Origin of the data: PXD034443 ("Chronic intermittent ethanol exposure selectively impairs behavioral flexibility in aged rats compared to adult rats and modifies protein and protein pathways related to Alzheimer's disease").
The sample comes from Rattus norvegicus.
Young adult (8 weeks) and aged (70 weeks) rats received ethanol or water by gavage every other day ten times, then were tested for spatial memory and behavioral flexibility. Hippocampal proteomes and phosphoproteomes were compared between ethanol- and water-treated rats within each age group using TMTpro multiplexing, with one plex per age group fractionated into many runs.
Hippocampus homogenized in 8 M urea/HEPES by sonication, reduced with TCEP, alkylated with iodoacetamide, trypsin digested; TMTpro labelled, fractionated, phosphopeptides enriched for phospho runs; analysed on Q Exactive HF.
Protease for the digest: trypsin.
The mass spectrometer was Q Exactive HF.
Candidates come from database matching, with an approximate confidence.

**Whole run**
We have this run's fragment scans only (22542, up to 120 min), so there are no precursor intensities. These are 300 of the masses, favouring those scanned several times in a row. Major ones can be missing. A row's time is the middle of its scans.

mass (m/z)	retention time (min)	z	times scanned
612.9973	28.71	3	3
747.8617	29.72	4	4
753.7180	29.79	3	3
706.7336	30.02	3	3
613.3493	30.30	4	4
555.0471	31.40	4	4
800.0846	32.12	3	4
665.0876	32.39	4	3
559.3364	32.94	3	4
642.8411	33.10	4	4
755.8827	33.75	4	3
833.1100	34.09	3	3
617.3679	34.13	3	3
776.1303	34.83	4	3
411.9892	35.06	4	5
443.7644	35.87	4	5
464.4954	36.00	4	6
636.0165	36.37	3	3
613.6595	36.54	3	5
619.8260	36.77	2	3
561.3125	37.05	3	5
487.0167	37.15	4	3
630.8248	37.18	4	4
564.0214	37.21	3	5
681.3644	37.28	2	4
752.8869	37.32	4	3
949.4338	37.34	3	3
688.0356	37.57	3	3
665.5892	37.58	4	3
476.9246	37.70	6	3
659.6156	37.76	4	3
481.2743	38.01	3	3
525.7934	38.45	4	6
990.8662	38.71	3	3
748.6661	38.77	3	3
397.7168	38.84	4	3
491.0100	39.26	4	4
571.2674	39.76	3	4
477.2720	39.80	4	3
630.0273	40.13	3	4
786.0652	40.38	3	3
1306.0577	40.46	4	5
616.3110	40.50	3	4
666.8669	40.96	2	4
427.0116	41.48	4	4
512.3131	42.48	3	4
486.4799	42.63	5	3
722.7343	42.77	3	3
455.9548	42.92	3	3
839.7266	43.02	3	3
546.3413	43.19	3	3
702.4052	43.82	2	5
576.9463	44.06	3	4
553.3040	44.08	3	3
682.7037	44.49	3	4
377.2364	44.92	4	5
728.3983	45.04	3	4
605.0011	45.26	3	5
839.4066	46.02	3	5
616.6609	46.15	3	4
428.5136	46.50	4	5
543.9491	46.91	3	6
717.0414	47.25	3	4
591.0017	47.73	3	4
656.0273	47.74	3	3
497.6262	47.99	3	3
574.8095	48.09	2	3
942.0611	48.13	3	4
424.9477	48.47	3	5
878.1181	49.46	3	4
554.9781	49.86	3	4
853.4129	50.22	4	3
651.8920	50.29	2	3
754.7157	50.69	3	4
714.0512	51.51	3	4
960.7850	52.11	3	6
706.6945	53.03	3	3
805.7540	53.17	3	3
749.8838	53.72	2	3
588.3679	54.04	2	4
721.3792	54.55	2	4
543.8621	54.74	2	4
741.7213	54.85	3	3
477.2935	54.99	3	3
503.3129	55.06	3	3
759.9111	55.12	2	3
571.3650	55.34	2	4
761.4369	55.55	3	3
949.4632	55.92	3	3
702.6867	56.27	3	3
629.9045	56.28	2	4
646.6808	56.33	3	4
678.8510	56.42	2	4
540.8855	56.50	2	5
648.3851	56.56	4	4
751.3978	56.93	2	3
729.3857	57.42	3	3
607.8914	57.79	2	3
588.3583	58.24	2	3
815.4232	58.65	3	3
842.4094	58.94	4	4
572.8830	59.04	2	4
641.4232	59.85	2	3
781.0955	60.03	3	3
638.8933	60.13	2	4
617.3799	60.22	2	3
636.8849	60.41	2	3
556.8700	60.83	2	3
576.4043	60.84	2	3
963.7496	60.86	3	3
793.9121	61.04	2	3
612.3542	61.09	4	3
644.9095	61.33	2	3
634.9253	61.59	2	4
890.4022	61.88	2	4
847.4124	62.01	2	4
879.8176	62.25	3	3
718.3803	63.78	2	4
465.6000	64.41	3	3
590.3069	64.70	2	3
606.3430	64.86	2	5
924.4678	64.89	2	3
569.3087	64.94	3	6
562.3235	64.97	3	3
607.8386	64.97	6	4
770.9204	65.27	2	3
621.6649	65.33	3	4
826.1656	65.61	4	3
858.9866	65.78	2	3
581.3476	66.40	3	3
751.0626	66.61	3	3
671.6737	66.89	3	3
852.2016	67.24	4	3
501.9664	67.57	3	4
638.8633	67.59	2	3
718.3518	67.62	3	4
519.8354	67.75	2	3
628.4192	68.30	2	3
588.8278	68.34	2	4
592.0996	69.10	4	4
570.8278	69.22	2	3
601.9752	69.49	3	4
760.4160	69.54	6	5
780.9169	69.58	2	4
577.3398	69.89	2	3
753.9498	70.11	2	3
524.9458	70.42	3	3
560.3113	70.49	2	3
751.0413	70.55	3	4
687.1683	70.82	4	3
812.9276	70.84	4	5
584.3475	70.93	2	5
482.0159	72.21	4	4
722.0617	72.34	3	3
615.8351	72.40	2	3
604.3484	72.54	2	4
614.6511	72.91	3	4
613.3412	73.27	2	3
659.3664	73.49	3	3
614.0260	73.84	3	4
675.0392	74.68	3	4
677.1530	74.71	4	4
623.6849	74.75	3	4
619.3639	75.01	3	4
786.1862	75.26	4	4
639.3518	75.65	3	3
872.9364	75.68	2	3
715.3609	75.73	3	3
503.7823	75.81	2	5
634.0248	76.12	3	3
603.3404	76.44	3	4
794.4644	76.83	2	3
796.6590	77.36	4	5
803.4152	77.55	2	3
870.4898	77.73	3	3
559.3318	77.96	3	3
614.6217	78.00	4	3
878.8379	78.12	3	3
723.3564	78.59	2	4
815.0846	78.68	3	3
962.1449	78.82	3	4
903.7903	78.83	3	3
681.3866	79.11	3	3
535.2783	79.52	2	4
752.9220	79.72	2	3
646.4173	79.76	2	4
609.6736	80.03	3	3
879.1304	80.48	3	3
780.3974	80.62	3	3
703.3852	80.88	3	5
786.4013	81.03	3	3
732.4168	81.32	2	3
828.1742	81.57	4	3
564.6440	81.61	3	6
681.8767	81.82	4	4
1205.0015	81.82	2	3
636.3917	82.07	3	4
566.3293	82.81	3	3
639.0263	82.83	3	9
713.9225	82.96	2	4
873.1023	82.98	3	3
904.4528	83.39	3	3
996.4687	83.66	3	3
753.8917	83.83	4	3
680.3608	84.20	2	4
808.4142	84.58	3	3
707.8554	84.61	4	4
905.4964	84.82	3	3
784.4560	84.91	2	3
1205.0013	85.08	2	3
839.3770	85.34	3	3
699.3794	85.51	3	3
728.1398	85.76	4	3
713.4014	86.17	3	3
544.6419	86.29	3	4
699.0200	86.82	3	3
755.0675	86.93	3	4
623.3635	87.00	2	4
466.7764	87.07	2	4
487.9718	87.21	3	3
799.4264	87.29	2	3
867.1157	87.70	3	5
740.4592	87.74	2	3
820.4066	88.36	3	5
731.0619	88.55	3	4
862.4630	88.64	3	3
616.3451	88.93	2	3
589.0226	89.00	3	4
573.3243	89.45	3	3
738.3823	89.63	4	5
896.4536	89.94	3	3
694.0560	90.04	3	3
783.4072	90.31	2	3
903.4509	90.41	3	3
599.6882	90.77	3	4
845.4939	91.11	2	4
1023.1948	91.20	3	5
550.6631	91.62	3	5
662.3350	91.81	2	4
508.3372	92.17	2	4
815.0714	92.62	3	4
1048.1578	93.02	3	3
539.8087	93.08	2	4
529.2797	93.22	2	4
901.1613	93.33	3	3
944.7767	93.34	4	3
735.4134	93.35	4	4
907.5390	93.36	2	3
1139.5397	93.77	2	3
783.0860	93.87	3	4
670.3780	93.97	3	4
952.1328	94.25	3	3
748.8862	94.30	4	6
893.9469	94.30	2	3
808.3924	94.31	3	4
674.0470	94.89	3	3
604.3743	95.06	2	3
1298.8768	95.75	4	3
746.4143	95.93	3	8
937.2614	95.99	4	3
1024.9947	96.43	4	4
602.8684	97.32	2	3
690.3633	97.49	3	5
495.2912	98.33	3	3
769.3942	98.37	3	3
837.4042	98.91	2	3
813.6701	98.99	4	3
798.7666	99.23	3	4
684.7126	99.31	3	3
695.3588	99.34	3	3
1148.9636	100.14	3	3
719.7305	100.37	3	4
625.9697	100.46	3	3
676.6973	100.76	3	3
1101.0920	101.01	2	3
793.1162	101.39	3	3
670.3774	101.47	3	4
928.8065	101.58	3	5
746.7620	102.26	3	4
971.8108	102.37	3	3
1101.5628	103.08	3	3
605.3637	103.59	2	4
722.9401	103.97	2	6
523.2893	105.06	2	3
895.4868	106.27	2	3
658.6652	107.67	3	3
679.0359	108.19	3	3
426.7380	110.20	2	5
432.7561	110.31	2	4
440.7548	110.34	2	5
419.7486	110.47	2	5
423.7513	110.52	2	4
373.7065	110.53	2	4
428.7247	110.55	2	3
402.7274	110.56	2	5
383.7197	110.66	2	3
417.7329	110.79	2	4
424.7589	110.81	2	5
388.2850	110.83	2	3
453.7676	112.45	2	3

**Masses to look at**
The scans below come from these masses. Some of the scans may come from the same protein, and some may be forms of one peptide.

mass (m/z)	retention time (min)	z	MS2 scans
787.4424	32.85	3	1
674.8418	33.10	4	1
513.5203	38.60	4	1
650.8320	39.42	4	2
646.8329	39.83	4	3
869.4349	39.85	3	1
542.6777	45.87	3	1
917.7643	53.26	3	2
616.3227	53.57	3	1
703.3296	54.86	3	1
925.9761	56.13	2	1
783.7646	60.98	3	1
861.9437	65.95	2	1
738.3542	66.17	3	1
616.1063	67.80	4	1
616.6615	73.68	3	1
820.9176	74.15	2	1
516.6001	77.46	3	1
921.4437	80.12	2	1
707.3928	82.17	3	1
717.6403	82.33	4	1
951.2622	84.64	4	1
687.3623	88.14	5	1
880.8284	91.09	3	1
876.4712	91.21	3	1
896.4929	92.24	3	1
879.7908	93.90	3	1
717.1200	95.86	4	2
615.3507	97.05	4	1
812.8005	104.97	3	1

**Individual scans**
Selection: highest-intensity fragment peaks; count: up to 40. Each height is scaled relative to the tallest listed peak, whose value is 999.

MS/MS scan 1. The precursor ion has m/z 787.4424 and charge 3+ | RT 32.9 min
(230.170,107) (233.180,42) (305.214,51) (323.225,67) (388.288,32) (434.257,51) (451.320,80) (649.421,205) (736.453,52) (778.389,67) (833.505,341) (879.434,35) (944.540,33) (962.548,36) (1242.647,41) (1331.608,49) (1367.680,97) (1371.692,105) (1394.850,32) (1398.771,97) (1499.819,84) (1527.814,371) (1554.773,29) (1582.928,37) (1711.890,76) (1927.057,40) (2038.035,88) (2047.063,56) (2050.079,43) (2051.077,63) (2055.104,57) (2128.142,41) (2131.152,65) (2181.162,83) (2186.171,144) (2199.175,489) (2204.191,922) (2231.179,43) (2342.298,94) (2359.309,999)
Fragment ions: y1 +K[TMTpro] at 451.320, y3 +PT at 649.421, y4 +S at 736.453, y5 +P at 833.505, y6 +E at 962.548, y7 +K[TMTpro] at 1394.850, y9 +TS at 1582.928, y12 +NTE at 1927.057, b1 +[TMTpro]-E at 434.257, b4 +NTE at 778.389, b5 +T at 879.434, b7 +SK[TMTpro] at 1398.771, b8 +E at 1527.814, b10 +PS at 1711.890, y6-H2O at 944.540, a8 at 1499.819, tag ion at 305.214
Ranking:
1. [TMTpro]-ENTETSK[TMTpro]EPSPTK[TMTpro] [very high]

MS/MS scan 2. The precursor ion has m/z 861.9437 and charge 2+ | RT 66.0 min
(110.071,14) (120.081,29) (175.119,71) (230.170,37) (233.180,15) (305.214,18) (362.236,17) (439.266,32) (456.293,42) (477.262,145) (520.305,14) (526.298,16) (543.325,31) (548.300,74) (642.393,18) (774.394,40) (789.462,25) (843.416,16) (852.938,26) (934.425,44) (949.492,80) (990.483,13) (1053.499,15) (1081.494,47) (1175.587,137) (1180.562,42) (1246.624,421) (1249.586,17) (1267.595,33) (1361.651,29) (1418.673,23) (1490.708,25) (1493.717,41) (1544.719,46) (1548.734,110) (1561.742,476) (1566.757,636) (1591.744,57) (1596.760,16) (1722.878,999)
Fragment ions: y1 +R at 175.119, y4 +PLA at 456.293, y5 +S at 543.325, y6 +V at 642.393, y7 +F at 789.462, y8 +C[Carbamidomethyl] at 949.492, y10 +PE at 1175.587, y11 +A at 1246.624, y12 +D at 1361.651, b1 +[TMTpro]-G at 362.236, b2 +D at 477.262, b3 +A at 548.300, b5 +PE at 774.394, b6 +C[Carbamidomethyl] at 934.425, b7 +F at 1081.494, b8 +V at 1180.562, b9 +S at 1267.595, y4-NH3 at 439.266, y5-NH3 at 526.298, b9-H2O at 1249.586, a3 at 520.305, a7 at 1053.499, p-H2O++ at 852.938, p at 1722.878, imm(F) at 120.081, tag ion at 305.214
Ranking:
1. [TMTpro]-GDAPEC[Carbamidomethyl]FVSPLAR [very high]

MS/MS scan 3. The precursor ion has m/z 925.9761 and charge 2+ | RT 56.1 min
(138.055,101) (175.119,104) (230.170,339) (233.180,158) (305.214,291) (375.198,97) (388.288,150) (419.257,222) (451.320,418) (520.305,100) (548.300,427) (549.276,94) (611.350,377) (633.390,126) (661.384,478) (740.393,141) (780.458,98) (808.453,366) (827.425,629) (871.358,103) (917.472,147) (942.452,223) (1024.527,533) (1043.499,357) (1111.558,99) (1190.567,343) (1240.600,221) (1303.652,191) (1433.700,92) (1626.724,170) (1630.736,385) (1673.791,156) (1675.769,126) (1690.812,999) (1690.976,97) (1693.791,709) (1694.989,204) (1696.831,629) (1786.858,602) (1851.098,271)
Fragment ions: y1 +K[TMTpro] at 451.320, y2 +C[Carbamidomethyl] at 611.350, y3 +E at 740.393, y4 +S at 827.425, y5 +D at 942.452, y6 +T at 1043.499, y7 +F at 1190.567, y8 +L at 1303.652, b1 +[TMTpro]-N at 419.257, b2 +E at 548.300, b3 +L at 661.384, b4 +F at 808.453, b6 +TD at 1024.527, b7 +S at 1111.558, b8 +E at 1240.600, a2 at 520.305, a3 at 633.390, a4 at 780.458, tag ion at 305.214
Ranking:
1. [TMTpro]-NELFTDSEC[Carbamidomethyl]K[TMTpro] [very high]

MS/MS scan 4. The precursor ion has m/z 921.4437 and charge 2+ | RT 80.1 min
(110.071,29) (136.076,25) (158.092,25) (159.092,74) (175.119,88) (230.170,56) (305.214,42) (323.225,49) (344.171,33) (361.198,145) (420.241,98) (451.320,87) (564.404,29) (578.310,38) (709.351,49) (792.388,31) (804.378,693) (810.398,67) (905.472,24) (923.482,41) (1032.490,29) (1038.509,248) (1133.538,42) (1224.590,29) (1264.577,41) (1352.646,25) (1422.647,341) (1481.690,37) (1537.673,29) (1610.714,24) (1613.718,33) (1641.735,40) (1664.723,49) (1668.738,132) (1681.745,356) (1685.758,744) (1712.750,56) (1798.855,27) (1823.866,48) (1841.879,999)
Fragment ions: y1 +R at 175.119, y2 +W at 361.198, y5 +WQE at 804.378, y7 +ID at 1032.490, y8 +T at 1133.538, y9 +M at 1264.577, y11 +GT at 1422.647, b1 +[TMTpro]-D at 420.241, b3 +GT at 578.310, b4 +M at 709.351, b5 +T at 810.398, b6 +I at 923.482, b7 +D at 1038.509, b8 +W at 1224.590, b9 +Q at 1352.646, b10 +E at 1481.690, y1-NH3 at 158.092, y2-NH3 at 344.171, b5-H2O at 792.388, b6-H2O at 905.472, p at 1841.879, imm(W) at 159.092, tag ion at 305.214
Ranking:
1. [TMTpro]-DGTMTIDWQEWR [very high]

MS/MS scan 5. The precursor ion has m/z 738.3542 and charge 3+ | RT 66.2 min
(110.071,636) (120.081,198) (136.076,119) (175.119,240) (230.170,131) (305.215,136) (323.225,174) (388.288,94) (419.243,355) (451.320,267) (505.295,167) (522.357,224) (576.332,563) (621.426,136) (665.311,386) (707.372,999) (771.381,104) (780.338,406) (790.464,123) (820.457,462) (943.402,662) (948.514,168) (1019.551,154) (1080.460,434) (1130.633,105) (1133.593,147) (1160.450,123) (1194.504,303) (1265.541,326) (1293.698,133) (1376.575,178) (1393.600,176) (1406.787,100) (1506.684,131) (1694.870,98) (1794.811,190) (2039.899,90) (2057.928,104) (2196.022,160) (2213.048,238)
Fragment ions: y1 +R at 175.119, y3 +MI at 419.243, y5 +MD at 665.311, y6 +D at 780.338, y7 +Y at 943.402, y8 +H at 1080.460, y9 +N at 1194.504, y10 +A at 1265.541, y11 +Q at 1393.600, y12 +L at 1506.684, b2 +[TMTpro]-AE at 505.295, b3 +A at 576.332, b4 +M at 707.372, b5 +L at 820.457, b6 +Q at 948.514, b7 +A at 1019.551, b8 +N at 1133.593, b13 at 1794.811, y11-NH3 at 1376.575, p at 2213.048, imm(H) at 110.071, imm(Y) at 136.076, tag ion at 305.215
Ranking:
1. [TMTpro]-AEAMLQANHYDMDMIR [very high]

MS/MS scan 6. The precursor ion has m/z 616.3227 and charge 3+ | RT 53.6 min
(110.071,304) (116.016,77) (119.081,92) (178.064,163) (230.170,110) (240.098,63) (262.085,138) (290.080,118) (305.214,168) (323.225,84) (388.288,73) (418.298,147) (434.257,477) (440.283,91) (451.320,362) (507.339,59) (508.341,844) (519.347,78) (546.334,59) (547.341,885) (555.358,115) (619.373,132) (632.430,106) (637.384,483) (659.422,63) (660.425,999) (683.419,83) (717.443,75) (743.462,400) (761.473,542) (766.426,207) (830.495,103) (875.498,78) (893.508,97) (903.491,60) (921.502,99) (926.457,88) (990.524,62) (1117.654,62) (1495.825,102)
Fragment ions: y1 +K[TMTpro] at 451.320, y2 +G at 508.341, y3 +E at 637.384, y4 +E at 766.426, y5 +C[Carbamidomethyl] at 926.457, b1 +[TMTpro]-E at 434.257, b2 +L at 547.341, b3 +L at 660.425, b4 +T at 761.473, b5 +C[Carbamidomethyl] at 921.502, y3-H2O at 619.373, b4-H2O at 743.462, b5-H2O at 903.491, a2 at 519.347, a3 at 632.430, a5 at 893.508, internal TC[Carbamidomethyl] at 262.085, internal C[Carbamidomethyl]E at 290.080, tag ion at 305.214
Ranking:
1. [TMTpro]-ELLTC[Carbamidomethyl]C[Carbamidomethyl]EEGK[TMTpro] [very high]

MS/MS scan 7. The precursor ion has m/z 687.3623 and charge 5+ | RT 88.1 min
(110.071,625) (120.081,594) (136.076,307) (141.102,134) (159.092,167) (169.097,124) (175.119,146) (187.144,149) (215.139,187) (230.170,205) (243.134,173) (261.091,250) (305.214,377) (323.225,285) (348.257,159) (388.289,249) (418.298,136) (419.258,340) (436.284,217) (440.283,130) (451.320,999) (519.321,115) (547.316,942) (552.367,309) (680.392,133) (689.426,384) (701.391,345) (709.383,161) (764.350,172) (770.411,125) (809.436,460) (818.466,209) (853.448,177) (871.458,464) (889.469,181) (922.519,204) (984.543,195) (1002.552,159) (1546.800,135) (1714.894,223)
Fragment ions: y1 +K[TMTpro] at 451.320, y2 +T at 552.367, y3 +H at 689.426, y4 +E at 818.466, y10 at 1546.800, y12 +PA at 1714.894, b1 +[TMTpro]-N at 419.258, b2 +Q at 547.316, b4 +PG at 701.391, b6 +ST at 889.469, b7 +L at 1002.552, b5-H2O at 770.411, b6-H2O at 871.458, b7-H2O at 984.543, a2 at 519.321, internal PA-CO at 141.102, internal PA at 169.097, internal TL-CO at 187.144, internal TL at 215.139, internal EI at 243.134, internal ME at 261.091, imm(H) at 110.071, tag ion at 305.214
Ranking:
1. [TMTpro]-NQPGSTLMEILETPATEQQELEHTK[TMTpro] [very high]

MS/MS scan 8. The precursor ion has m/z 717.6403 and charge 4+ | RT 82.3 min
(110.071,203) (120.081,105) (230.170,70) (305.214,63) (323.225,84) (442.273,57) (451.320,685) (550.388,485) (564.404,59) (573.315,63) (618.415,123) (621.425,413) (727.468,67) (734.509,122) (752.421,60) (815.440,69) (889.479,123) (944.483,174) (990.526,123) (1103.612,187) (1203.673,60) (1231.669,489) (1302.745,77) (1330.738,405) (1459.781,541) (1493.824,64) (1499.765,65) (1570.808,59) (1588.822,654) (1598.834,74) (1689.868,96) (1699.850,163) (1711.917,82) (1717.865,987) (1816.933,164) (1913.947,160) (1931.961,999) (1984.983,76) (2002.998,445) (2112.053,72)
Fragment ions: y1 +K[TMTpro] at 451.320, y2 +L at 564.404, y10 at 1499.765, y12 +LV at 1711.917, b1 +[TMTpro]-H at 442.273, b2 +M at 573.315, b4 +IE at 815.440, b5 +E at 944.483, b11 at 1598.834, imm(H) at 110.071, imm(F) at 120.081, tag ion at 305.214
Ranking:
1. [TMTpro]-HMIEEIVLVDDASERDFLK[TMTpro] [very high]

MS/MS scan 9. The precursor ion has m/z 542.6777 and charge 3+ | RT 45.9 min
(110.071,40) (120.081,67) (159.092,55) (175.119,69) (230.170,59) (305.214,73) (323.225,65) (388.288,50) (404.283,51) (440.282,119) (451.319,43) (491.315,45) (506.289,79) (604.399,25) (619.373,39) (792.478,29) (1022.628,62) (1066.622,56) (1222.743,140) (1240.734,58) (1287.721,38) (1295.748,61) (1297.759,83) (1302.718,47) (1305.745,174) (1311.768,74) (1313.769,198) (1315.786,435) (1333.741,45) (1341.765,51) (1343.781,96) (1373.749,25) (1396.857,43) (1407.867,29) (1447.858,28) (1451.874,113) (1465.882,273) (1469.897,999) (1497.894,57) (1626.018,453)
Fragment ions: y1 +R at 175.119, y6 at 1022.628, y8 +SI at 1222.743, b1 +[TMTpro]-V at 404.283, b2 +S at 491.315, b3 +I at 604.399, b5 +ST at 792.478, p at 1626.018, tag ion at 305.214
Ranking:
1. [TMTpro]-VSISTLNK[TMTpro]R [high]

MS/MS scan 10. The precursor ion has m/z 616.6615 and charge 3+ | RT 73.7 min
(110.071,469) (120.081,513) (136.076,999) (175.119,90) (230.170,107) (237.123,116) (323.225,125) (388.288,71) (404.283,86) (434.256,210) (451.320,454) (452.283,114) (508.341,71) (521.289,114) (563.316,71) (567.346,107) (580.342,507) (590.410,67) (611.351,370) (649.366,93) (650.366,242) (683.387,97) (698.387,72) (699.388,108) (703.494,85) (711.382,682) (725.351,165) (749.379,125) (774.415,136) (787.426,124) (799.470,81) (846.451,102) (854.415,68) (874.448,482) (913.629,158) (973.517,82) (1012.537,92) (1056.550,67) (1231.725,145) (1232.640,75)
Fragment ions: y1 +K[TMTpro] at 451.320, y2 +C[Carbamidomethyl] at 611.351, y3 +Y at 774.415, b1 +[TMTpro]-F at 452.283, b2 +Q at 580.342, b3 +M at 711.382, b4 +Y at 874.448, b5 +V at 973.517, b2-NH3 at 563.316, b6-H2O at 1056.550, a3 at 683.387, a4 at 846.451, imm(F) at 120.081, imm(Y) at 136.076
Ranking:
1. [TMTpro]-FQMYVTYC[Carbamidomethyl]K[TMTpro] [very high]

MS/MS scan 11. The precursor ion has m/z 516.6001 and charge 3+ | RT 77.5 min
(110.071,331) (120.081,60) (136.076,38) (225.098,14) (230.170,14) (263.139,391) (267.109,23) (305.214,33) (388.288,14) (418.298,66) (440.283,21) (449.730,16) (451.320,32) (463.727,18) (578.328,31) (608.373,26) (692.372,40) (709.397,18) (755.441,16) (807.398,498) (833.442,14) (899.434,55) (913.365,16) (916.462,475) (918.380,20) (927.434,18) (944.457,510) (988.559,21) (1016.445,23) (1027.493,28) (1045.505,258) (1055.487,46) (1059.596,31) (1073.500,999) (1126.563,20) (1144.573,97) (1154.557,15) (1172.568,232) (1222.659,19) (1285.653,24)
Fragment ions: y2 +PF at 263.139, b1 +[TMTpro]-L at 418.298, b2 +C[Carbamidomethyl] at 578.328, b3 +N at 692.372, b4 +D at 807.398, b5 +H at 944.457, b6 +E at 1073.500, b7 +V at 1172.568, b8 +L at 1285.653, b5-NH3 at 927.434, b5-H2O++ at 463.727, b6-H2O at 1055.487, b7-H2O at 1154.557, a5 at 916.462, a6 at 1045.505, a7 at 1144.573, internal HE at 267.109, imm(H) at 110.071, imm(F) at 120.081, tag ion at 305.214
Ranking:
1. [TMTpro]-LC[Carbamidomethyl]NDHEVLPF [very high]

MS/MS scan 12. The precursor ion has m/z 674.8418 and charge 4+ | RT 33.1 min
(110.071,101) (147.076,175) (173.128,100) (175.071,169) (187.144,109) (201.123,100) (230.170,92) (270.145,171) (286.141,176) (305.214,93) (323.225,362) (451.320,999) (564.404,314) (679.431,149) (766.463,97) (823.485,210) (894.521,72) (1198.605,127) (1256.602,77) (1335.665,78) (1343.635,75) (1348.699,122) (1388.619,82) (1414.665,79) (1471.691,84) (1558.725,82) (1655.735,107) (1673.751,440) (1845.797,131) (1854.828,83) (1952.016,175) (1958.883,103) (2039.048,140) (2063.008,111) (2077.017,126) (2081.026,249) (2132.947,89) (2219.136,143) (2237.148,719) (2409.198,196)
Fragment ions: y1 +K[TMTpro] at 451.320, y2 +L at 564.404, y3 +D at 679.431, y4 +S at 766.463, y5 +G at 823.485, y6 +A at 894.521, y9 +GC[Carbamidomethyl]S at 1198.605, y10 +H at 1335.665, b19 at 2132.947, internal LGD at 286.141, imm(H) at 110.071, tag ion at 305.214
Ranking:
1. [TMTpro]-SSLGDPTSPSQHGC[Carbamidomethyl]SAGSDLK[TMTpro] [high]

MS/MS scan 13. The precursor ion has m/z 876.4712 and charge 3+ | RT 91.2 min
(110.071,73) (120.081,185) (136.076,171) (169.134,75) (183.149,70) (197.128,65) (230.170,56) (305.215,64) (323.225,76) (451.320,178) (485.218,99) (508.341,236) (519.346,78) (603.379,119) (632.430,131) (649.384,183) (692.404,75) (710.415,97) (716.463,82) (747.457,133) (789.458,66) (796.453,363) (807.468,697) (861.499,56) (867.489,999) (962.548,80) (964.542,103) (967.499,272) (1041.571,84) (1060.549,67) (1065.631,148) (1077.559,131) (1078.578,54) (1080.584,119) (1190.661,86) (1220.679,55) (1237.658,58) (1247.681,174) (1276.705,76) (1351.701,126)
Fragment ions: y1 +K[TMTpro] at 451.320, y2 +G at 508.341, y3 +W[Oxidation] at 710.415, y4 +P at 807.468, y5 +C[Carbamidomethyl] at 967.499, y6 +L at 1080.584, y8 +PV at 1276.705, b4 at 649.384, b5 +F at 796.453, b6 +A at 867.489, b7 +P at 964.542, b9 +IC[Carbamidomethyl] at 1237.658, b10 +N at 1351.701, y3-H2O at 692.404, y4-H2O at 789.458, internal PV-CO at 169.134, internal PV at 197.128, internal PIC[Carbamidomethyl]N at 485.218, imm(F) at 120.081, tag ion at 305.215
Ranking:
1. [TMTpro]-SVSAFAPIC[Carbamidomethyl]NPVLC[Carbamidomethyl]PW[Oxidation]GK[TMTpro] [moderate]

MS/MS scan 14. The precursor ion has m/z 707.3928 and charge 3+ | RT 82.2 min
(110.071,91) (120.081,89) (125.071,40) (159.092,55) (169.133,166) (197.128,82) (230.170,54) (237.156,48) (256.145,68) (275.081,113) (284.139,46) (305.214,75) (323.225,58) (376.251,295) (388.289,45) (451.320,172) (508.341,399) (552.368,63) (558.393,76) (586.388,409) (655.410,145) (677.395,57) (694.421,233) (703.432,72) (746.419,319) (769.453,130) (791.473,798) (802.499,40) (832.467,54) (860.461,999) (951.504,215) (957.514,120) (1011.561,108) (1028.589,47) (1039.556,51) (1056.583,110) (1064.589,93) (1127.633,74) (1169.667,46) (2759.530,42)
Fragment ions: y1 +K[TMTpro] at 451.320, y2 +G at 508.341, y3 +W at 694.421, y4 +P at 791.473, y5 +C[Carbamidomethyl] at 951.504, y6 +L at 1064.589, b1 +[TMTpro]-A at 376.251, b3 +PI at 586.388, b4 +C[Carbamidomethyl] at 746.419, b5 +N at 860.461, b6 +P at 957.514, b7 +V at 1056.583, b8 +L at 1169.667, y3-NH3 at 677.395, b7-NH3 at 1039.556, a3 at 558.393, a5 at 832.467, a7 at 1028.589, internal PV-CO at 169.133, internal PV at 197.128, internal PW-CO at 256.145, internal C[Carbamidomethyl]N at 275.081, internal PW at 284.139, imm(W) at 159.092, tag ion at 305.214
Ranking:
1. [TMTpro]-APIC[Carbamidomethyl]NPVLC[Carbamidomethyl]PWGK[TMTpro] [very high]

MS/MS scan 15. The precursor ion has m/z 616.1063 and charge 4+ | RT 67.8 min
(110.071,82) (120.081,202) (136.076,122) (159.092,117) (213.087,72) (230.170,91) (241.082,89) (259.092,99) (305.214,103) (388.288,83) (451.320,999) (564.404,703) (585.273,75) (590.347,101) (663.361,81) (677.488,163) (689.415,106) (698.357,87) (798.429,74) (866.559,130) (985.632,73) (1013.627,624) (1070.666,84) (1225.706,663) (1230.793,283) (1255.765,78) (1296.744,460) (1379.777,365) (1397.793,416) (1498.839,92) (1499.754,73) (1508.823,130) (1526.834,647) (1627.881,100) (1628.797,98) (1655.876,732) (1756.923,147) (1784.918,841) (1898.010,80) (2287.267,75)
Fragment ions: y1 +K[TMTpro] at 451.320, y2 +L at 564.404, y3 +L at 677.488, y11++ at 798.429, b2 +[TMTpro]-EK[TMTpro] at 866.559, b3 +F at 1013.627, b5 +PD at 1225.706, b6 +A at 1296.744, b7 +T at 1397.793, b8 +E at 1526.834, b9 +E at 1655.876, b10 +E at 1784.918, b11 +L at 1898.010, b7-H2O at 1379.777, b8-H2O at 1508.823, a3 at 985.632, a8 at 1498.839, a9 at 1627.881, a10 at 1756.923, internal PD at 213.087, internal EE-H2O at 241.082, internal EE at 259.092, imm(F) at 120.081, tag ion at 305.214
Ranking:
1. [TMTpro]-EK[TMTpro]FPDATEEELLK[TMTpro] [very high]

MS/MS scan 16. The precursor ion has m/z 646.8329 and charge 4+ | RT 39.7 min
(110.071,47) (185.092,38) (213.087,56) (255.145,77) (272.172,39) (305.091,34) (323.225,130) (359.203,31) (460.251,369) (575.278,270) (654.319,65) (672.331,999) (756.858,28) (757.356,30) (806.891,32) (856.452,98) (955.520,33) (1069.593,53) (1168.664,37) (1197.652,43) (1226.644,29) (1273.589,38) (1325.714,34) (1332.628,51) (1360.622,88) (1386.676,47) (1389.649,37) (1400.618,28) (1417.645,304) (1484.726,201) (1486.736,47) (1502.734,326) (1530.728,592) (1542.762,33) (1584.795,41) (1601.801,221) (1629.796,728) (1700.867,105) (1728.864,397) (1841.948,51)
Fragment ions: y2 +PR at 272.172, y3 +S at 359.203, y4 +T at 460.251, y5 +D at 575.278, y6 +P at 672.331, y8 +IA at 856.452, y9 +V at 955.520, b10 at 1360.622, b11 +G at 1417.645, b12 +L at 1530.728, b13 +V at 1629.796, b14 +V at 1728.864, b15 +I at 1841.948, y2-NH3 at 255.145, y6-H2O at 654.319, b11-NH3 at 1400.618, b12-H2O++ at 756.858, b12-NH3++ at 757.356, b13-NH3++ at 806.891, a10 at 1332.628, a11 at 1389.649, a12 at 1502.734, a13 at 1601.801, a14 at 1700.867, internal SP at 185.092, internal PD at 213.087, imm(H) at 110.071
Ranking:
1. [TMTpro]-SGC[Carbamidomethyl]QQAASEHGLVVIAPDTSPR [very high]

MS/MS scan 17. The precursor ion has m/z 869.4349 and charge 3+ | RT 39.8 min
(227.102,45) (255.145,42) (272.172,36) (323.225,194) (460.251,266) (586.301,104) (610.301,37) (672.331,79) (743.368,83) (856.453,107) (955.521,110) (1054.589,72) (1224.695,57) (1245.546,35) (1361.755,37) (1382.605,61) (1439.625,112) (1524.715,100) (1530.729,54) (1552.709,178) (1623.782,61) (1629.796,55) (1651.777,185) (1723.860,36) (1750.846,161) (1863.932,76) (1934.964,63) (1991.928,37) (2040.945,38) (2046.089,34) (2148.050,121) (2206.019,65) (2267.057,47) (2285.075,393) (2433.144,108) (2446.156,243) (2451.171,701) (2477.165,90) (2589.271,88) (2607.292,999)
Fragment ions: y2 +PR at 272.172, y4 +TS at 460.251, y6 +PD at 672.331, y7 +A at 743.368, y8 +I at 856.453, y9 +V at 955.521, y10 +V at 1054.589, y12 +GL at 1224.695, y13 +H at 1361.755, b9 at 1245.546, b10 +H at 1382.605, b11 +G at 1439.625, b12 +L at 1552.709, b13 +V at 1651.777, b14 +V at 1750.846, b15 +I at 1863.932, b16 +A at 1934.964, y2-NH3 at 255.145, y17-H2O at 1723.860, a12 at 1524.715, a13 at 1623.782
Ranking:
1. [TMTpro]-SGC[Carbamidomethyl]QQAASEHGLVVIAPDTSPR with a sodium ion in place of a proton (+21.982 Da) (unlocalised) [low]

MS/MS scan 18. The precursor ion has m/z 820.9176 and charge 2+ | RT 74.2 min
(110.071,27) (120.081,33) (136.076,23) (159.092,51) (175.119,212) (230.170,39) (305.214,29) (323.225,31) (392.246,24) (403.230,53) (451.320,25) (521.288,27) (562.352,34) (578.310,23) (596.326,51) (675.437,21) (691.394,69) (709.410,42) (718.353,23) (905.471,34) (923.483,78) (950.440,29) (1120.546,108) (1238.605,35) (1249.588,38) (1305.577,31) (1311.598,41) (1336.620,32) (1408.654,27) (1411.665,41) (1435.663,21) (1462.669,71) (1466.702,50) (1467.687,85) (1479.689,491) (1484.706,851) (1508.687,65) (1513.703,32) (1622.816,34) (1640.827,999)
Fragment ions: y1 +R at 175.119, y3 +LD at 403.230, y5 +WE at 718.353, y7 +MT at 950.440, y9 +GL at 1120.546, y10 +E at 1249.588, b1 +[TMTpro]-S at 392.246, b2 +E at 521.288, b3 +G at 578.310, b4 +L at 691.394, b6 +MT at 923.483, b8 +WE at 1238.605, b6-H2O at 905.471, p at 1640.827, imm(W) at 159.092, tag ion at 305.214
Ranking:
1. [TMTpro]-SEGLMTWELDR [very high]

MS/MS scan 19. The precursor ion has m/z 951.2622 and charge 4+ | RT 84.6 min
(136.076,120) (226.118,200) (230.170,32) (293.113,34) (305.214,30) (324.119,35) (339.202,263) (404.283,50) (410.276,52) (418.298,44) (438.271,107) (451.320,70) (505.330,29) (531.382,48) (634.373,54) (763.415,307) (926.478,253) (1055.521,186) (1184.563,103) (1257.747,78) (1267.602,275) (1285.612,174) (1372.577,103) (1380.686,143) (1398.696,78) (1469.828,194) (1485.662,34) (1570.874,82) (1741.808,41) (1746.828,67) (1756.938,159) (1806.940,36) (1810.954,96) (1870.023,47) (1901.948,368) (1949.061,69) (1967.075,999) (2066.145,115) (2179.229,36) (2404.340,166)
Fragment ions: y1 +K[TMTpro] at 451.320, y5 at 1257.747, y7 +PD at 1469.828, y8 +T at 1570.874, y10 +GE at 1756.938, y11 +I at 1870.023, y12 +P at 1967.075, y13 +V at 2066.145, y14 +L at 2179.229, y16 +PQ at 2404.340, b1 +[TMTpro]-V at 404.283, b2 +T at 505.330, b3 +E at 634.373, b4 +E at 763.415, b5 +Y at 926.478, b6 +E at 1055.521, b7 +E at 1184.563, b8 +T at 1285.612, b9 +I at 1398.696, y12-H2O at 1949.061, b8-H2O at 1267.602, b9-H2O at 1380.686, internal PQ at 226.118, internal EY at 293.113, internal IPQ at 339.202, internal PQLV at 438.271, imm(Y) at 136.076, tag ion at 305.214
Ranking:
1. [TMTpro]-VTEEYEETIPQLVPIGETPDK[TMTpro]ENMK[TMTpro] [very high]

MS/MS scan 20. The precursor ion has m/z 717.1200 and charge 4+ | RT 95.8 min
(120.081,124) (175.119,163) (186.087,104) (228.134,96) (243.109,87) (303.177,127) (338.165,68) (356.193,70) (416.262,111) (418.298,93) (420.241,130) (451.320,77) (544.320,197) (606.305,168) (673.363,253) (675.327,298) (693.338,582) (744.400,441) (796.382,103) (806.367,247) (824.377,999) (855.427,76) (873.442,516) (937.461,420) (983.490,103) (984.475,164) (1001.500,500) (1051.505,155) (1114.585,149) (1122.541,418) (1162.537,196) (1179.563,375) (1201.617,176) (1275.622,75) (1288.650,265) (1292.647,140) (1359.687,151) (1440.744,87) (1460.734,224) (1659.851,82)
Fragment ions: y1 +R at 175.119, y2 +Q at 303.177, y3 +L at 416.262, y4 +Q at 544.320, y5 +E at 673.363, y6 +A at 744.400, y7 +E at 873.442, y8 +Q at 1001.500, y9 +L at 1114.585, y10 +S at 1201.617, y11 +S at 1288.650, y12 +A at 1359.687, y13 +T at 1460.734, b1 +[TMTpro]-N[Deamidated] at 420.241, b3 +GE at 606.305, b4 +S at 693.338, b5 +M at 824.377, b6 +L at 937.461, b7 +N at 1051.505, b8 +A at 1122.541, b9 +G at 1179.563, b10 +L at 1292.647, y7-H2O at 855.427, y8-H2O at 983.490, y8-NH3 at 984.475, b4-H2O at 675.327, b5-H2O at 806.367, b9-NH3 at 1162.537, b10-NH3 at 1275.622, a5 at 796.382, internal NA at 186.087, internal LN at 228.134, internal NAG at 243.109, internal LNAG at 356.193
Ranking:
1. [TMTpro]-N[Deamidated]GESMLNAGLITASSLQEAEQLQR [very high]

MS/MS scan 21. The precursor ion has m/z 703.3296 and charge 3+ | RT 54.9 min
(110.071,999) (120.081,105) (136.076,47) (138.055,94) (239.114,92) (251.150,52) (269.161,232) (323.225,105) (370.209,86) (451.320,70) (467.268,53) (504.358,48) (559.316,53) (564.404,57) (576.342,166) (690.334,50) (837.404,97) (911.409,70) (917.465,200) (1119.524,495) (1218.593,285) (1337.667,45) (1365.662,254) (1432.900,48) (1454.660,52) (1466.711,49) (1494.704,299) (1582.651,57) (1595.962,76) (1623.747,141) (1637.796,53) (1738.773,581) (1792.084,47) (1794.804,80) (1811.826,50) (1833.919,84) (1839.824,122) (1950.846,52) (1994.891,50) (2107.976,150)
Fragment ions: y2 +HL at 269.161, y3 +T at 370.209, b2 +[TMTpro]-RD at 576.342, b5 +PED at 917.465, b7 +SD at 1119.524, b8 +V at 1218.593, b9 +F at 1365.662, b10 +E at 1494.704, b11 +E at 1623.747, b12 +D at 1738.773, b13 +T at 1839.824, y2-H2O at 251.150, b2-NH3 at 559.316, b13-H2O++ at 911.409, a9 at 1337.667, a10 at 1466.711, a13 at 1811.826, p at 2107.976, internal TH at 239.114, imm(H) at 110.071, imm(F) at 120.081
Ranking:
1. [TMTpro]-RDPEDSDVFEEDTHL [very high]

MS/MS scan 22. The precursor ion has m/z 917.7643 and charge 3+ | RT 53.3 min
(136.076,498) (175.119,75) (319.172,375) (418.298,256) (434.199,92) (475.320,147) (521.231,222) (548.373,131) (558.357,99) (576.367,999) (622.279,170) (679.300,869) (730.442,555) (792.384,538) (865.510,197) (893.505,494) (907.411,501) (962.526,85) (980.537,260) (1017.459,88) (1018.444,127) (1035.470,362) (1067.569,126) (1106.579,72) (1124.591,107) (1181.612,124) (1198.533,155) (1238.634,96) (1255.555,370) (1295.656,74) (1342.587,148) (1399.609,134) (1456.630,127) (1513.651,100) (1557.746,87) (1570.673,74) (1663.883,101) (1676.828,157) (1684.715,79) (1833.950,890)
Fragment ions: y1 +R at 175.119, y3 +SG at 319.172, y4 +D at 434.199, y5 +S at 521.231, y6 +T at 622.279, y7 +G at 679.300, y8 +L at 792.384, y9 +D at 907.411, y10 +Q at 1035.470, y11 +Y at 1198.533, y12 +G at 1255.555, y13 +S at 1342.587, y14 +G at 1399.609, y15 +G at 1456.630, y16 +G at 1513.651, y17 +G at 1570.673, y19 +GG at 1684.715, b1 +[TMTpro]-I at 418.298, b2 +G at 475.320, b3 +T at 576.367, b5 +PG at 730.442, b6 +Y at 893.505, b7 +S at 980.537, b8 +S at 1067.569, b9 +G at 1124.591, b10 +G at 1181.612, b11 +G at 1238.634, b12 +G at 1295.656, y10-H2O at 1017.459, y10-NH3 at 1018.444, b3-H2O at 558.357, b7-H2O at 962.526, b9-H2O at 1106.579, a3 at 548.373, a6 at 865.510, imm(Y) at 136.076
Ranking:
1. [TMTpro]-IGTPGYSSGGGGGGSGYQDLGTSDSGR [very high]

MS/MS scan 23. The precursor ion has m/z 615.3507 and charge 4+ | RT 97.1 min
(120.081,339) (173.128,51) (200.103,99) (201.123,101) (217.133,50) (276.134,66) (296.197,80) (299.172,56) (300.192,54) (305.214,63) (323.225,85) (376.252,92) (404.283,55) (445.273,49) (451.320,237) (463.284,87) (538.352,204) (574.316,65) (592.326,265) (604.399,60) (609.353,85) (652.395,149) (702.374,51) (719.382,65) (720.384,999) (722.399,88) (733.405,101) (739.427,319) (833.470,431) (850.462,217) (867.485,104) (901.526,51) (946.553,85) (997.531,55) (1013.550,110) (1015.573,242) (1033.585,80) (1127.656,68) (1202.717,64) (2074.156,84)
Fragment ions: y1 +K[TMTpro] at 451.320, y2 +S at 538.352, y3 +N at 652.395, y4 +S at 739.427, y5 +Q at 867.485, b1 +[TMTpro]-A at 376.252, b2 +S at 463.284, b3 +E at 592.326, b4 +Q at 720.384, b5 +I at 833.470, b6 +L at 946.553, b7 +S at 1033.585, y4-NH3 at 722.399, y5-NH3 at 850.462, y6-NH3 at 997.531, b2-H2O at 445.273, b3-H2O at 574.316, b4-H2O at 702.374, b7-H2O at 1015.573, internal LS-CO at 173.128, internal AQ at 200.103, internal LS at 201.123, internal QF at 276.134, internal VAQ at 299.172, internal SLV at 300.192, imm(F) at 120.081, tag ion at 305.214
Ranking:
1. [TMTpro]-ASEQILSLVAQFQSNSK[TMTpro] [very high]

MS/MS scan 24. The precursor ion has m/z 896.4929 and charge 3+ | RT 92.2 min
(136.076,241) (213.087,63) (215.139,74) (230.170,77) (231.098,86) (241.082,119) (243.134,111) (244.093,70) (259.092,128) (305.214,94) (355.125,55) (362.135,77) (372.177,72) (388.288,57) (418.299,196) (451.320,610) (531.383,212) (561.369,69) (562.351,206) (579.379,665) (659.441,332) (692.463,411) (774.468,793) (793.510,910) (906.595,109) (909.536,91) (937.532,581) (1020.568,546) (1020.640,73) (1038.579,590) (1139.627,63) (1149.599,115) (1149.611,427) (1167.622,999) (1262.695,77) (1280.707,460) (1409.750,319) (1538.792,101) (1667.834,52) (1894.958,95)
Fragment ions: y1 +K[TMTpro] at 451.320, y2 +Q at 579.379, y3 +L at 692.463, y4 +T at 793.510, y5 +I at 906.595, y6 +N at 1020.640, b1 +[TMTpro]-L at 418.299, b2 +L at 531.383, b3 +Q at 659.441, b4 +D at 774.468, b5 +Y at 937.532, b6 +T at 1038.579, b7 +E at 1167.622, b8 +L at 1280.707, b9 +E at 1409.750, b10 +E at 1538.792, b11 +E at 1667.834, b13 +NI at 1894.958, y2-H2O at 561.369, y2-NH3 at 562.351, b6-H2O at 1020.568, b7-H2O at 1149.611, b8-H2O at 1262.695, a5 at 909.536, a7 at 1139.627, internal TE-H2O at 213.087, internal IT at 215.139, internal TE at 231.098, internal EE-H2O at 241.082, internal EL at 243.134, internal QD at 244.093, internal EE at 259.092, internal ELE at 372.177, imm(Y) at 136.076, tag ion at 305.214
Ranking:
1. [TMTpro]-LLQDYTELEEENITLQK[TMTpro] [very high]

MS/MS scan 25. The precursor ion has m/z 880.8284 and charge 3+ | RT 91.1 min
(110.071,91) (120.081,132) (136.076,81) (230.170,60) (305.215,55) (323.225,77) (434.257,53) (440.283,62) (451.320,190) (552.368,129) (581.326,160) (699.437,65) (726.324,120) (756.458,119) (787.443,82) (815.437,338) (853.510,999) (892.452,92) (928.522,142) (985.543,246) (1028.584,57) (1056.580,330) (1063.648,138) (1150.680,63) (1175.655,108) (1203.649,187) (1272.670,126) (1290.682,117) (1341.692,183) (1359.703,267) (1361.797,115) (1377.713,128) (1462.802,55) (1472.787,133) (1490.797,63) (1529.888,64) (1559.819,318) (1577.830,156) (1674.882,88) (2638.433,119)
Fragment ions: y1 +K[TMTpro] at 451.320, y2 +T at 552.368, y3 +F at 699.437, y4 +G at 756.458, y5 +P at 853.510, y7 +PI at 1063.648, y8 +S at 1150.680, b1 +[TMTpro]-E at 434.257, b2 +F at 581.326, b4 +PH at 815.437, b5 +L at 928.522, b6 +G at 985.543, b7 +A at 1056.580, b8 +F at 1203.649, b9 +S at 1290.682, b10 +S at 1377.713, b11 +L at 1490.797, b12 +S at 1577.830, b13 +P at 1674.882, b9-H2O at 1272.670, b10-H2O at 1359.703, b11-H2O at 1472.787, b12-H2O at 1559.819, a4 at 787.443, a7 at 1028.584, a8 at 1175.655, a11 at 1462.802, imm(H) at 110.071, imm(F) at 120.081, tag ion at 305.215
Ranking:
1. [TMTpro]-EFPHLGAFSSLSPIPGFTK[TMTpro] [very high]

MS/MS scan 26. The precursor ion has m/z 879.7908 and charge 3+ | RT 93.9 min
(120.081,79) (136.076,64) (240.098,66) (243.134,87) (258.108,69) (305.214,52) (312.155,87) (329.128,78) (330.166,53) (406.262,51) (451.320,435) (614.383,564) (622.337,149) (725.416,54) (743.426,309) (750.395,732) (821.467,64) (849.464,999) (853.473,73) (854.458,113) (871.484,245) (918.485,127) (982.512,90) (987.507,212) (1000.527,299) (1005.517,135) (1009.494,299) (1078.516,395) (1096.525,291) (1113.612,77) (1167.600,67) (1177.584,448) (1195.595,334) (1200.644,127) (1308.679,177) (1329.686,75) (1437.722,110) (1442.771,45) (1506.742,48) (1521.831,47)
Fragment ions: y1 +K[TMTpro] at 451.320, y2 +Y at 614.383, y3 +E at 743.426, y4 +Q at 871.484, y5 +E at 1000.527, y6 +L at 1113.612, y7 +S at 1200.644, y8 +E at 1329.686, y9 +L at 1442.771, b1 +[TMTpro]-T at 406.262, b3 +SE at 622.337, b4 +Q at 750.395, b5 +V at 849.464, b6 +C[Carbamidomethyl] at 1009.494, b7 +S at 1096.525, b8 +V at 1195.595, b9 +L at 1308.679, b10 +E at 1437.722, y3-H2O at 725.416, y4-H2O at 853.473, y4-NH3 at 854.458, y5-H2O at 982.512, b7-H2O at 1078.516, b8-H2O at 1177.584, b11-H2O at 1506.742, a5 at 821.467, a8 at 1167.600, internal EQ-H2O at 240.098, internal LE at 243.134, internal EQ at 258.108, internal LES-H2O at 312.155, internal LES at 330.166, imm(Y) at 136.076, tag ion at 305.214
Ranking:
1. [TMTpro]-TSEQVC[Carbamidomethyl]SVLESLEQEYK[TMTpro] [very high]

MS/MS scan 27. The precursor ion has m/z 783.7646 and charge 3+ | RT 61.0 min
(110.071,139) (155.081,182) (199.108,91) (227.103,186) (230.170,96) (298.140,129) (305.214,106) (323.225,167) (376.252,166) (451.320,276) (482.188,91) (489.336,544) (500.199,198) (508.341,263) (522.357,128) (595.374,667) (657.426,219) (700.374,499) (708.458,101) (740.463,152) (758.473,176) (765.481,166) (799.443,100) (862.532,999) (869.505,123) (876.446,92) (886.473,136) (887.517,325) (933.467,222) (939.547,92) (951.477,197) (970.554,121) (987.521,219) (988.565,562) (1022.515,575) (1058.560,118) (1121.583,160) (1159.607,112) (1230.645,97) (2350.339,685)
Fragment ions: y1 +K[TMTpro] at 451.320, y2 +G at 508.341, y3 +S at 595.374, y4 +I at 708.458, y5 +G at 765.481, y6 +P at 862.532, y17++ at 987.521, b1 +[TMTpro]-A at 376.252, b2 +L at 489.336, b4 +PA at 657.426, b5 +T at 758.473, b6 +E at 887.517, b7 +T at 988.565, b5-H2O at 740.463, b6-H2O at 869.505, b7-H2O at 970.554, internal PG at 155.081, internal TP at 199.108, internal PE at 227.103, internal PEA at 298.140, internal PEASD at 500.199, tag ion at 305.214
Ranking:
1. [TMTpro]-ALPATETPEASDPGISGK[TMTpro] [very high]

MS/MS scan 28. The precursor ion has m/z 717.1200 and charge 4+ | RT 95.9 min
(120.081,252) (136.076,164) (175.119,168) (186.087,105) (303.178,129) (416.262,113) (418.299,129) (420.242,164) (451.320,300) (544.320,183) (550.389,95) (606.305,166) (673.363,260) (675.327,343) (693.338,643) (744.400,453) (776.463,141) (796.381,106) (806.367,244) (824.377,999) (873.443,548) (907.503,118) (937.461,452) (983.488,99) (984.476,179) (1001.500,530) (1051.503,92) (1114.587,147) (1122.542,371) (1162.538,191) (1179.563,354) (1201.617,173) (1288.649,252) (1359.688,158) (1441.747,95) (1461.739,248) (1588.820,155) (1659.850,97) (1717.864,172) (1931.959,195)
The same precursor as scan 20 and at about the same time. Recurring here: that scan's y5, y6, y7, y8, y9, y10, y11 and y12.
Fragment ions: y1 +R at 175.119, y2 +Q at 303.178, y3 +L at 416.262, y4 +Q at 544.320, y5 +E at 673.363, y6 +A at 744.400, y7 +E at 873.443, y8 +Q at 1001.500, y9 +L at 1114.587, y10 +S at 1201.617, y11 +S at 1288.649, y12 +A at 1359.688, b1 +[TMTpro]-N[Deamidated] at 420.242, b3 +GE at 606.305, b4 +S at 693.338, b5 +M at 824.377, b6 +L at 937.461, b7 +N at 1051.503, b8 +A at 1122.542, b9 +G at 1179.563, y8-H2O at 983.488, y8-NH3 at 984.476, b4-H2O at 675.327, b5-H2O at 806.367, b9-NH3 at 1162.538, a5 at 796.381, internal NA at 186.087
Ranking:
1. [TMTpro]-N[Deamidated]GESMLNAGLITASSLQEAEQLQR [very high]

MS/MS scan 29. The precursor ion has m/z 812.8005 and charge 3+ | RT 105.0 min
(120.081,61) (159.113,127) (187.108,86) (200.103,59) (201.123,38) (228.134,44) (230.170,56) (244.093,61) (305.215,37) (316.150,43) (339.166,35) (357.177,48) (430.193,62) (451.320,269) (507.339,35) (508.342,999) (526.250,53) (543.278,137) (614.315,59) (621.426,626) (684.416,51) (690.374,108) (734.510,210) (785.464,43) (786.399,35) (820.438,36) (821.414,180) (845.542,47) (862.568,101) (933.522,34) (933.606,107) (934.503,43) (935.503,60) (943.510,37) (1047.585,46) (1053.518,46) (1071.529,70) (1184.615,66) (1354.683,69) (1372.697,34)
Fragment ions: y1 +K[TMTpro] at 451.320, y2 +G at 508.342, y3 +L at 621.426, y4 +L at 734.510, y5 +Q at 862.568, y6 +A at 933.606, b2 +SV at 187.108, b3 +E at 316.150, b4 +N at 430.193, b5 +L at 543.278, b6 +A at 614.315, b8 +TA at 786.399, y5-NH3 at 845.542, b5-NH3 at 526.250, b11-H2O at 1071.529, b12-H2O at 1184.615, b14-H2O at 1372.697, a2 at 159.113, internal AQ at 200.103, internal SL at 201.123, internal NL at 228.134, internal EN at 244.093, internal ENL-H2O at 339.166, internal ENL at 357.177, tag ion at 305.215
Ranking:
1. SVENLATATTTLTSLAQLLGK[TMTpro] [very high]

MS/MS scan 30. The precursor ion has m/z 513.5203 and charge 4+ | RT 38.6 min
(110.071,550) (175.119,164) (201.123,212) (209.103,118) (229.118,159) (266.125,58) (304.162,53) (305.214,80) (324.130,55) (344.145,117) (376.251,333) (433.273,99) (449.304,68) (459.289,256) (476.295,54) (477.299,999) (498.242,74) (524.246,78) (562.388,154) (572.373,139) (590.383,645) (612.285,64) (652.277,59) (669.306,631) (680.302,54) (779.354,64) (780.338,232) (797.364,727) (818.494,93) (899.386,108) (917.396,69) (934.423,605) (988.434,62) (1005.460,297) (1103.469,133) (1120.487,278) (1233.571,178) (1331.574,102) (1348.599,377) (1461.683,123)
Fragment ions: y1 +R at 175.119, y2 +E at 304.162, y4 +GH at 498.242, y5 +N at 612.285, y6 +G at 669.306, y7 +Q at 797.364, y8 +H at 934.423, y9 +A at 1005.460, y10 +D at 1120.487, y11 +L at 1233.571, y12 +D at 1348.599, y13 +I at 1461.683, b1 +[TMTpro]-A at 376.251, b2 +T at 477.299, b3 +I at 590.383, b5 +ID at 818.494, y6-NH3 at 652.277, y7-H2O at 779.354, y7-NH3 at 780.338, y8-NH3 at 917.396, y9-NH3 at 988.434, y10-NH3 at 1103.469, y12-NH3 at 1331.574, b2-H2O at 459.289, b3-H2O at 572.373, a2 at 449.304, a3 at 562.388, internal ID-CO at 201.123, internal AH at 209.103, internal ID at 229.118, internal HQ at 266.125, internal DAH at 324.130, internal DLD at 344.145, imm(H) at 110.071, tag ion at 305.214
Ranking:
1. [TMTpro]-ATIIDLDAHQGNGHER [very high]

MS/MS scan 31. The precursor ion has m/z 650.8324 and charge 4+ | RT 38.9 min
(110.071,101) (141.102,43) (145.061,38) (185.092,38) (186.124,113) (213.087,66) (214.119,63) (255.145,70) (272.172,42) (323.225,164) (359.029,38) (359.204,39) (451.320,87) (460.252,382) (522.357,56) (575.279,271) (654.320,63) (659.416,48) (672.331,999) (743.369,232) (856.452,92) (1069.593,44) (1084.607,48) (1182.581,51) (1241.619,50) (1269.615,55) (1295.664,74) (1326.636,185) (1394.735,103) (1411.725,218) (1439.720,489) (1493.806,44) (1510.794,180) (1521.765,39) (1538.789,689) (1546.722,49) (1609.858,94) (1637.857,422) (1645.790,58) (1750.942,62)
Fragment ions: y2 +PR at 272.172, y3 +S at 359.204, y4 +T at 460.252, y5 +D at 575.279, y6 +P at 672.331, y7 +A at 743.369, y8 +I at 856.452, b12 at 1546.722, b13 +V at 1645.790, y2-NH3 at 255.145, y6-H2O at 654.320, imm(H) at 110.071
Ranking:
1. [TMTpro]-SGC[Carbamidomethyl]QQAASEH[Oxidation]GLVVIAPDTSPR [very low]

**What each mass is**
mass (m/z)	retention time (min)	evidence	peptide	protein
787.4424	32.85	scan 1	[TMTpro]-ENTETSK[TMTpro]EPSPTK[TMTpro]	Bicd1
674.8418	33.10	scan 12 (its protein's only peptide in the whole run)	[TMTpro]-SSLGDPTSPSQHGC[Carbamidomethyl]SAGSDLK[TMTpro]	Mindy2 (rests on one peptide)
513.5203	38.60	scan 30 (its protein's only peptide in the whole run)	[TMTpro]-ATIIDLDAHQGNGHER	Hdac11 (rests on one peptide)
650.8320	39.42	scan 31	[TMTpro]-SGC[Carbamidomethyl]QQAASEH[Oxidation]GLVVIAPDTSPR (only a guess)	Esd, if the peptide is right
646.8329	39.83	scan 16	[TMTpro]-SGC[Carbamidomethyl]QQAASEHGLVVIAPDTSPR	Esd
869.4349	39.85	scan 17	[TMTpro]-SGC[Carbamidomethyl]QQAASEHGLVVIAPDTSPR + a sodium ion in place of a proton (+21.982 Da) (site open) (only a guess)	Esd, if the peptide is right
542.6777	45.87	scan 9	[TMTpro]-VSISTLNK[TMTpro]R	Negr1
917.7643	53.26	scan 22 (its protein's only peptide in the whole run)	[TMTpro]-IGTPGYSSGGGGGGSGYQDLGTSDSGR	Lzts3 (rests on one peptide)
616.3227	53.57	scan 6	[TMTpro]-ELLTC[Carbamidomethyl]C[Carbamidomethyl]EEGK[TMTpro]	Trio (or a close relative)
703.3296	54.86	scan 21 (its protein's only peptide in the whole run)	[TMTpro]-RDPEDSDVFEEDTHL	Podxl2 (rests on one peptide)
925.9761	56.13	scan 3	[TMTpro]-NELFTDSEC[Carbamidomethyl]K[TMTpro]	Mlycd
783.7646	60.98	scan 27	[TMTpro]-ALPATETPEASDPGISGK[TMTpro]	Rsl1d1
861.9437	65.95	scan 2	[TMTpro]-GDAPEC[Carbamidomethyl]FVSPLAR	Mthfd1l
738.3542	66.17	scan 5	[TMTpro]-AEAMLQANHYDMDMIR	Trio
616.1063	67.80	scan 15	[TMTpro]-EK[TMTpro]FPDATEEELLK[TMTpro]	Iqgap2
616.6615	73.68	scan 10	[TMTpro]-FQMYVTYC[Carbamidomethyl]K[TMTpro]	Trio (or a close relative)
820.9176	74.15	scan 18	[TMTpro]-SEGLMTWELDR	Pigs
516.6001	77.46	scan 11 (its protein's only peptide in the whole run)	[TMTpro]-LC[Carbamidomethyl]NDHEVLPF	Hnrnpll (rests on one peptide)
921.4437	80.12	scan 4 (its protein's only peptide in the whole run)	[TMTpro]-DGTMTIDWQEWR	Slc25a23 (rests on one peptide)
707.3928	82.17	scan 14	[TMTpro]-APIC[Carbamidomethyl]NPVLC[Carbamidomethyl]PWGK[TMTpro]	Esd
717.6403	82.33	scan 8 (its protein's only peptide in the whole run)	[TMTpro]-HMIEEIVLVDDASERDFLK[TMTpro]	Galnt1 (rests on one peptide)
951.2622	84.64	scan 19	[TMTpro]-VTEEYEETIPQLVPIGETPDK[TMTpro]ENMK[TMTpro]	Rsl1d1
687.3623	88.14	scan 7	[TMTpro]-NQPGSTLMEILETPATEQQELEHTK[TMTpro]	Iqgap2
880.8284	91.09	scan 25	[TMTpro]-EFPHLGAFSSLSPIPGFTK[TMTpro]	Mlycd
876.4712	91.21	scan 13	[TMTpro]-SVSAFAPIC[Carbamidomethyl]NPVLC[Carbamidomethyl]PW[Oxidation]GK[TMTpro] (uncertain)	Esd, if the peptide is right
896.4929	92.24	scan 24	[TMTpro]-LLQDYTELEEENITLQK[TMTpro]	Bicd1
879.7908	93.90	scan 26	[TMTpro]-TSEQVC[Carbamidomethyl]SVLESLEQEYK[TMTpro]	Trio
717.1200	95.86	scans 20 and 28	[TMTpro]-N[Deamidated]GESMLNAGLITASSLQEAEQLQR	Trio
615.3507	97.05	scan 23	[TMTpro]-ASEQILSLVAQFQSNSK[TMTpro]	Mlycd
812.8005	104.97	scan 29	SVENLATATTTLTSLAQLLGK[TMTpro]	Pigs

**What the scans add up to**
- Scans 1 and 24: 2 peptides of BICD cargo adaptor 1 (Bicd1, A0A8I5ZKI9). These scans cover residues 168-184 and 584-596 of its 978 residues.
- Scans 3, 23 and 25: 3 peptides of Malonyl-CoA decarboxylase, mitochondrial (Mlycd, Q920F5). These scans cover residues 317-335, 351-360 and 475-491 of its 492 residues.
- Scans 5, 6, 10, 20, 26 and 28: 5 peptides of Triple functional domain protein (Trio, F1M0Z1). These scans cover residues 925-948, 971-986, 1019-1035, 1380-1388 and 1438-1447 of its 3100 residues. 2 of the peptides could also come from a close relative.
- Scans 7 and 15: 2 peptides of IQ motif containing GTPase activating protein 2 (Iqgap2, A0A8I6AM38). These scans cover residues 1086-1098 and 1313-1337 of its 1575 residues.
- Scans 14 and 16: 2 peptides of S-formylglutathione hydrolase (Esd, B0BNE5). These scans cover residues 65-86 and 173-185 of its 282 residues. Scans 13, 17 and 31 may belong here too.
- Scans 18 and 29: 2 peptides of GPI-anchor transamidase component PIGS (Pigs, Q5XI31). These scans cover residues 415-425 and 431-451 of its 555 residues.
- Scans 19 and 27: 2 peptides of Ribosomal L1 domain-containing protein 1 (Rsl1d1, A0A0G2JY68). These scans cover residues 348-372 and 399-416 of its 458 residues.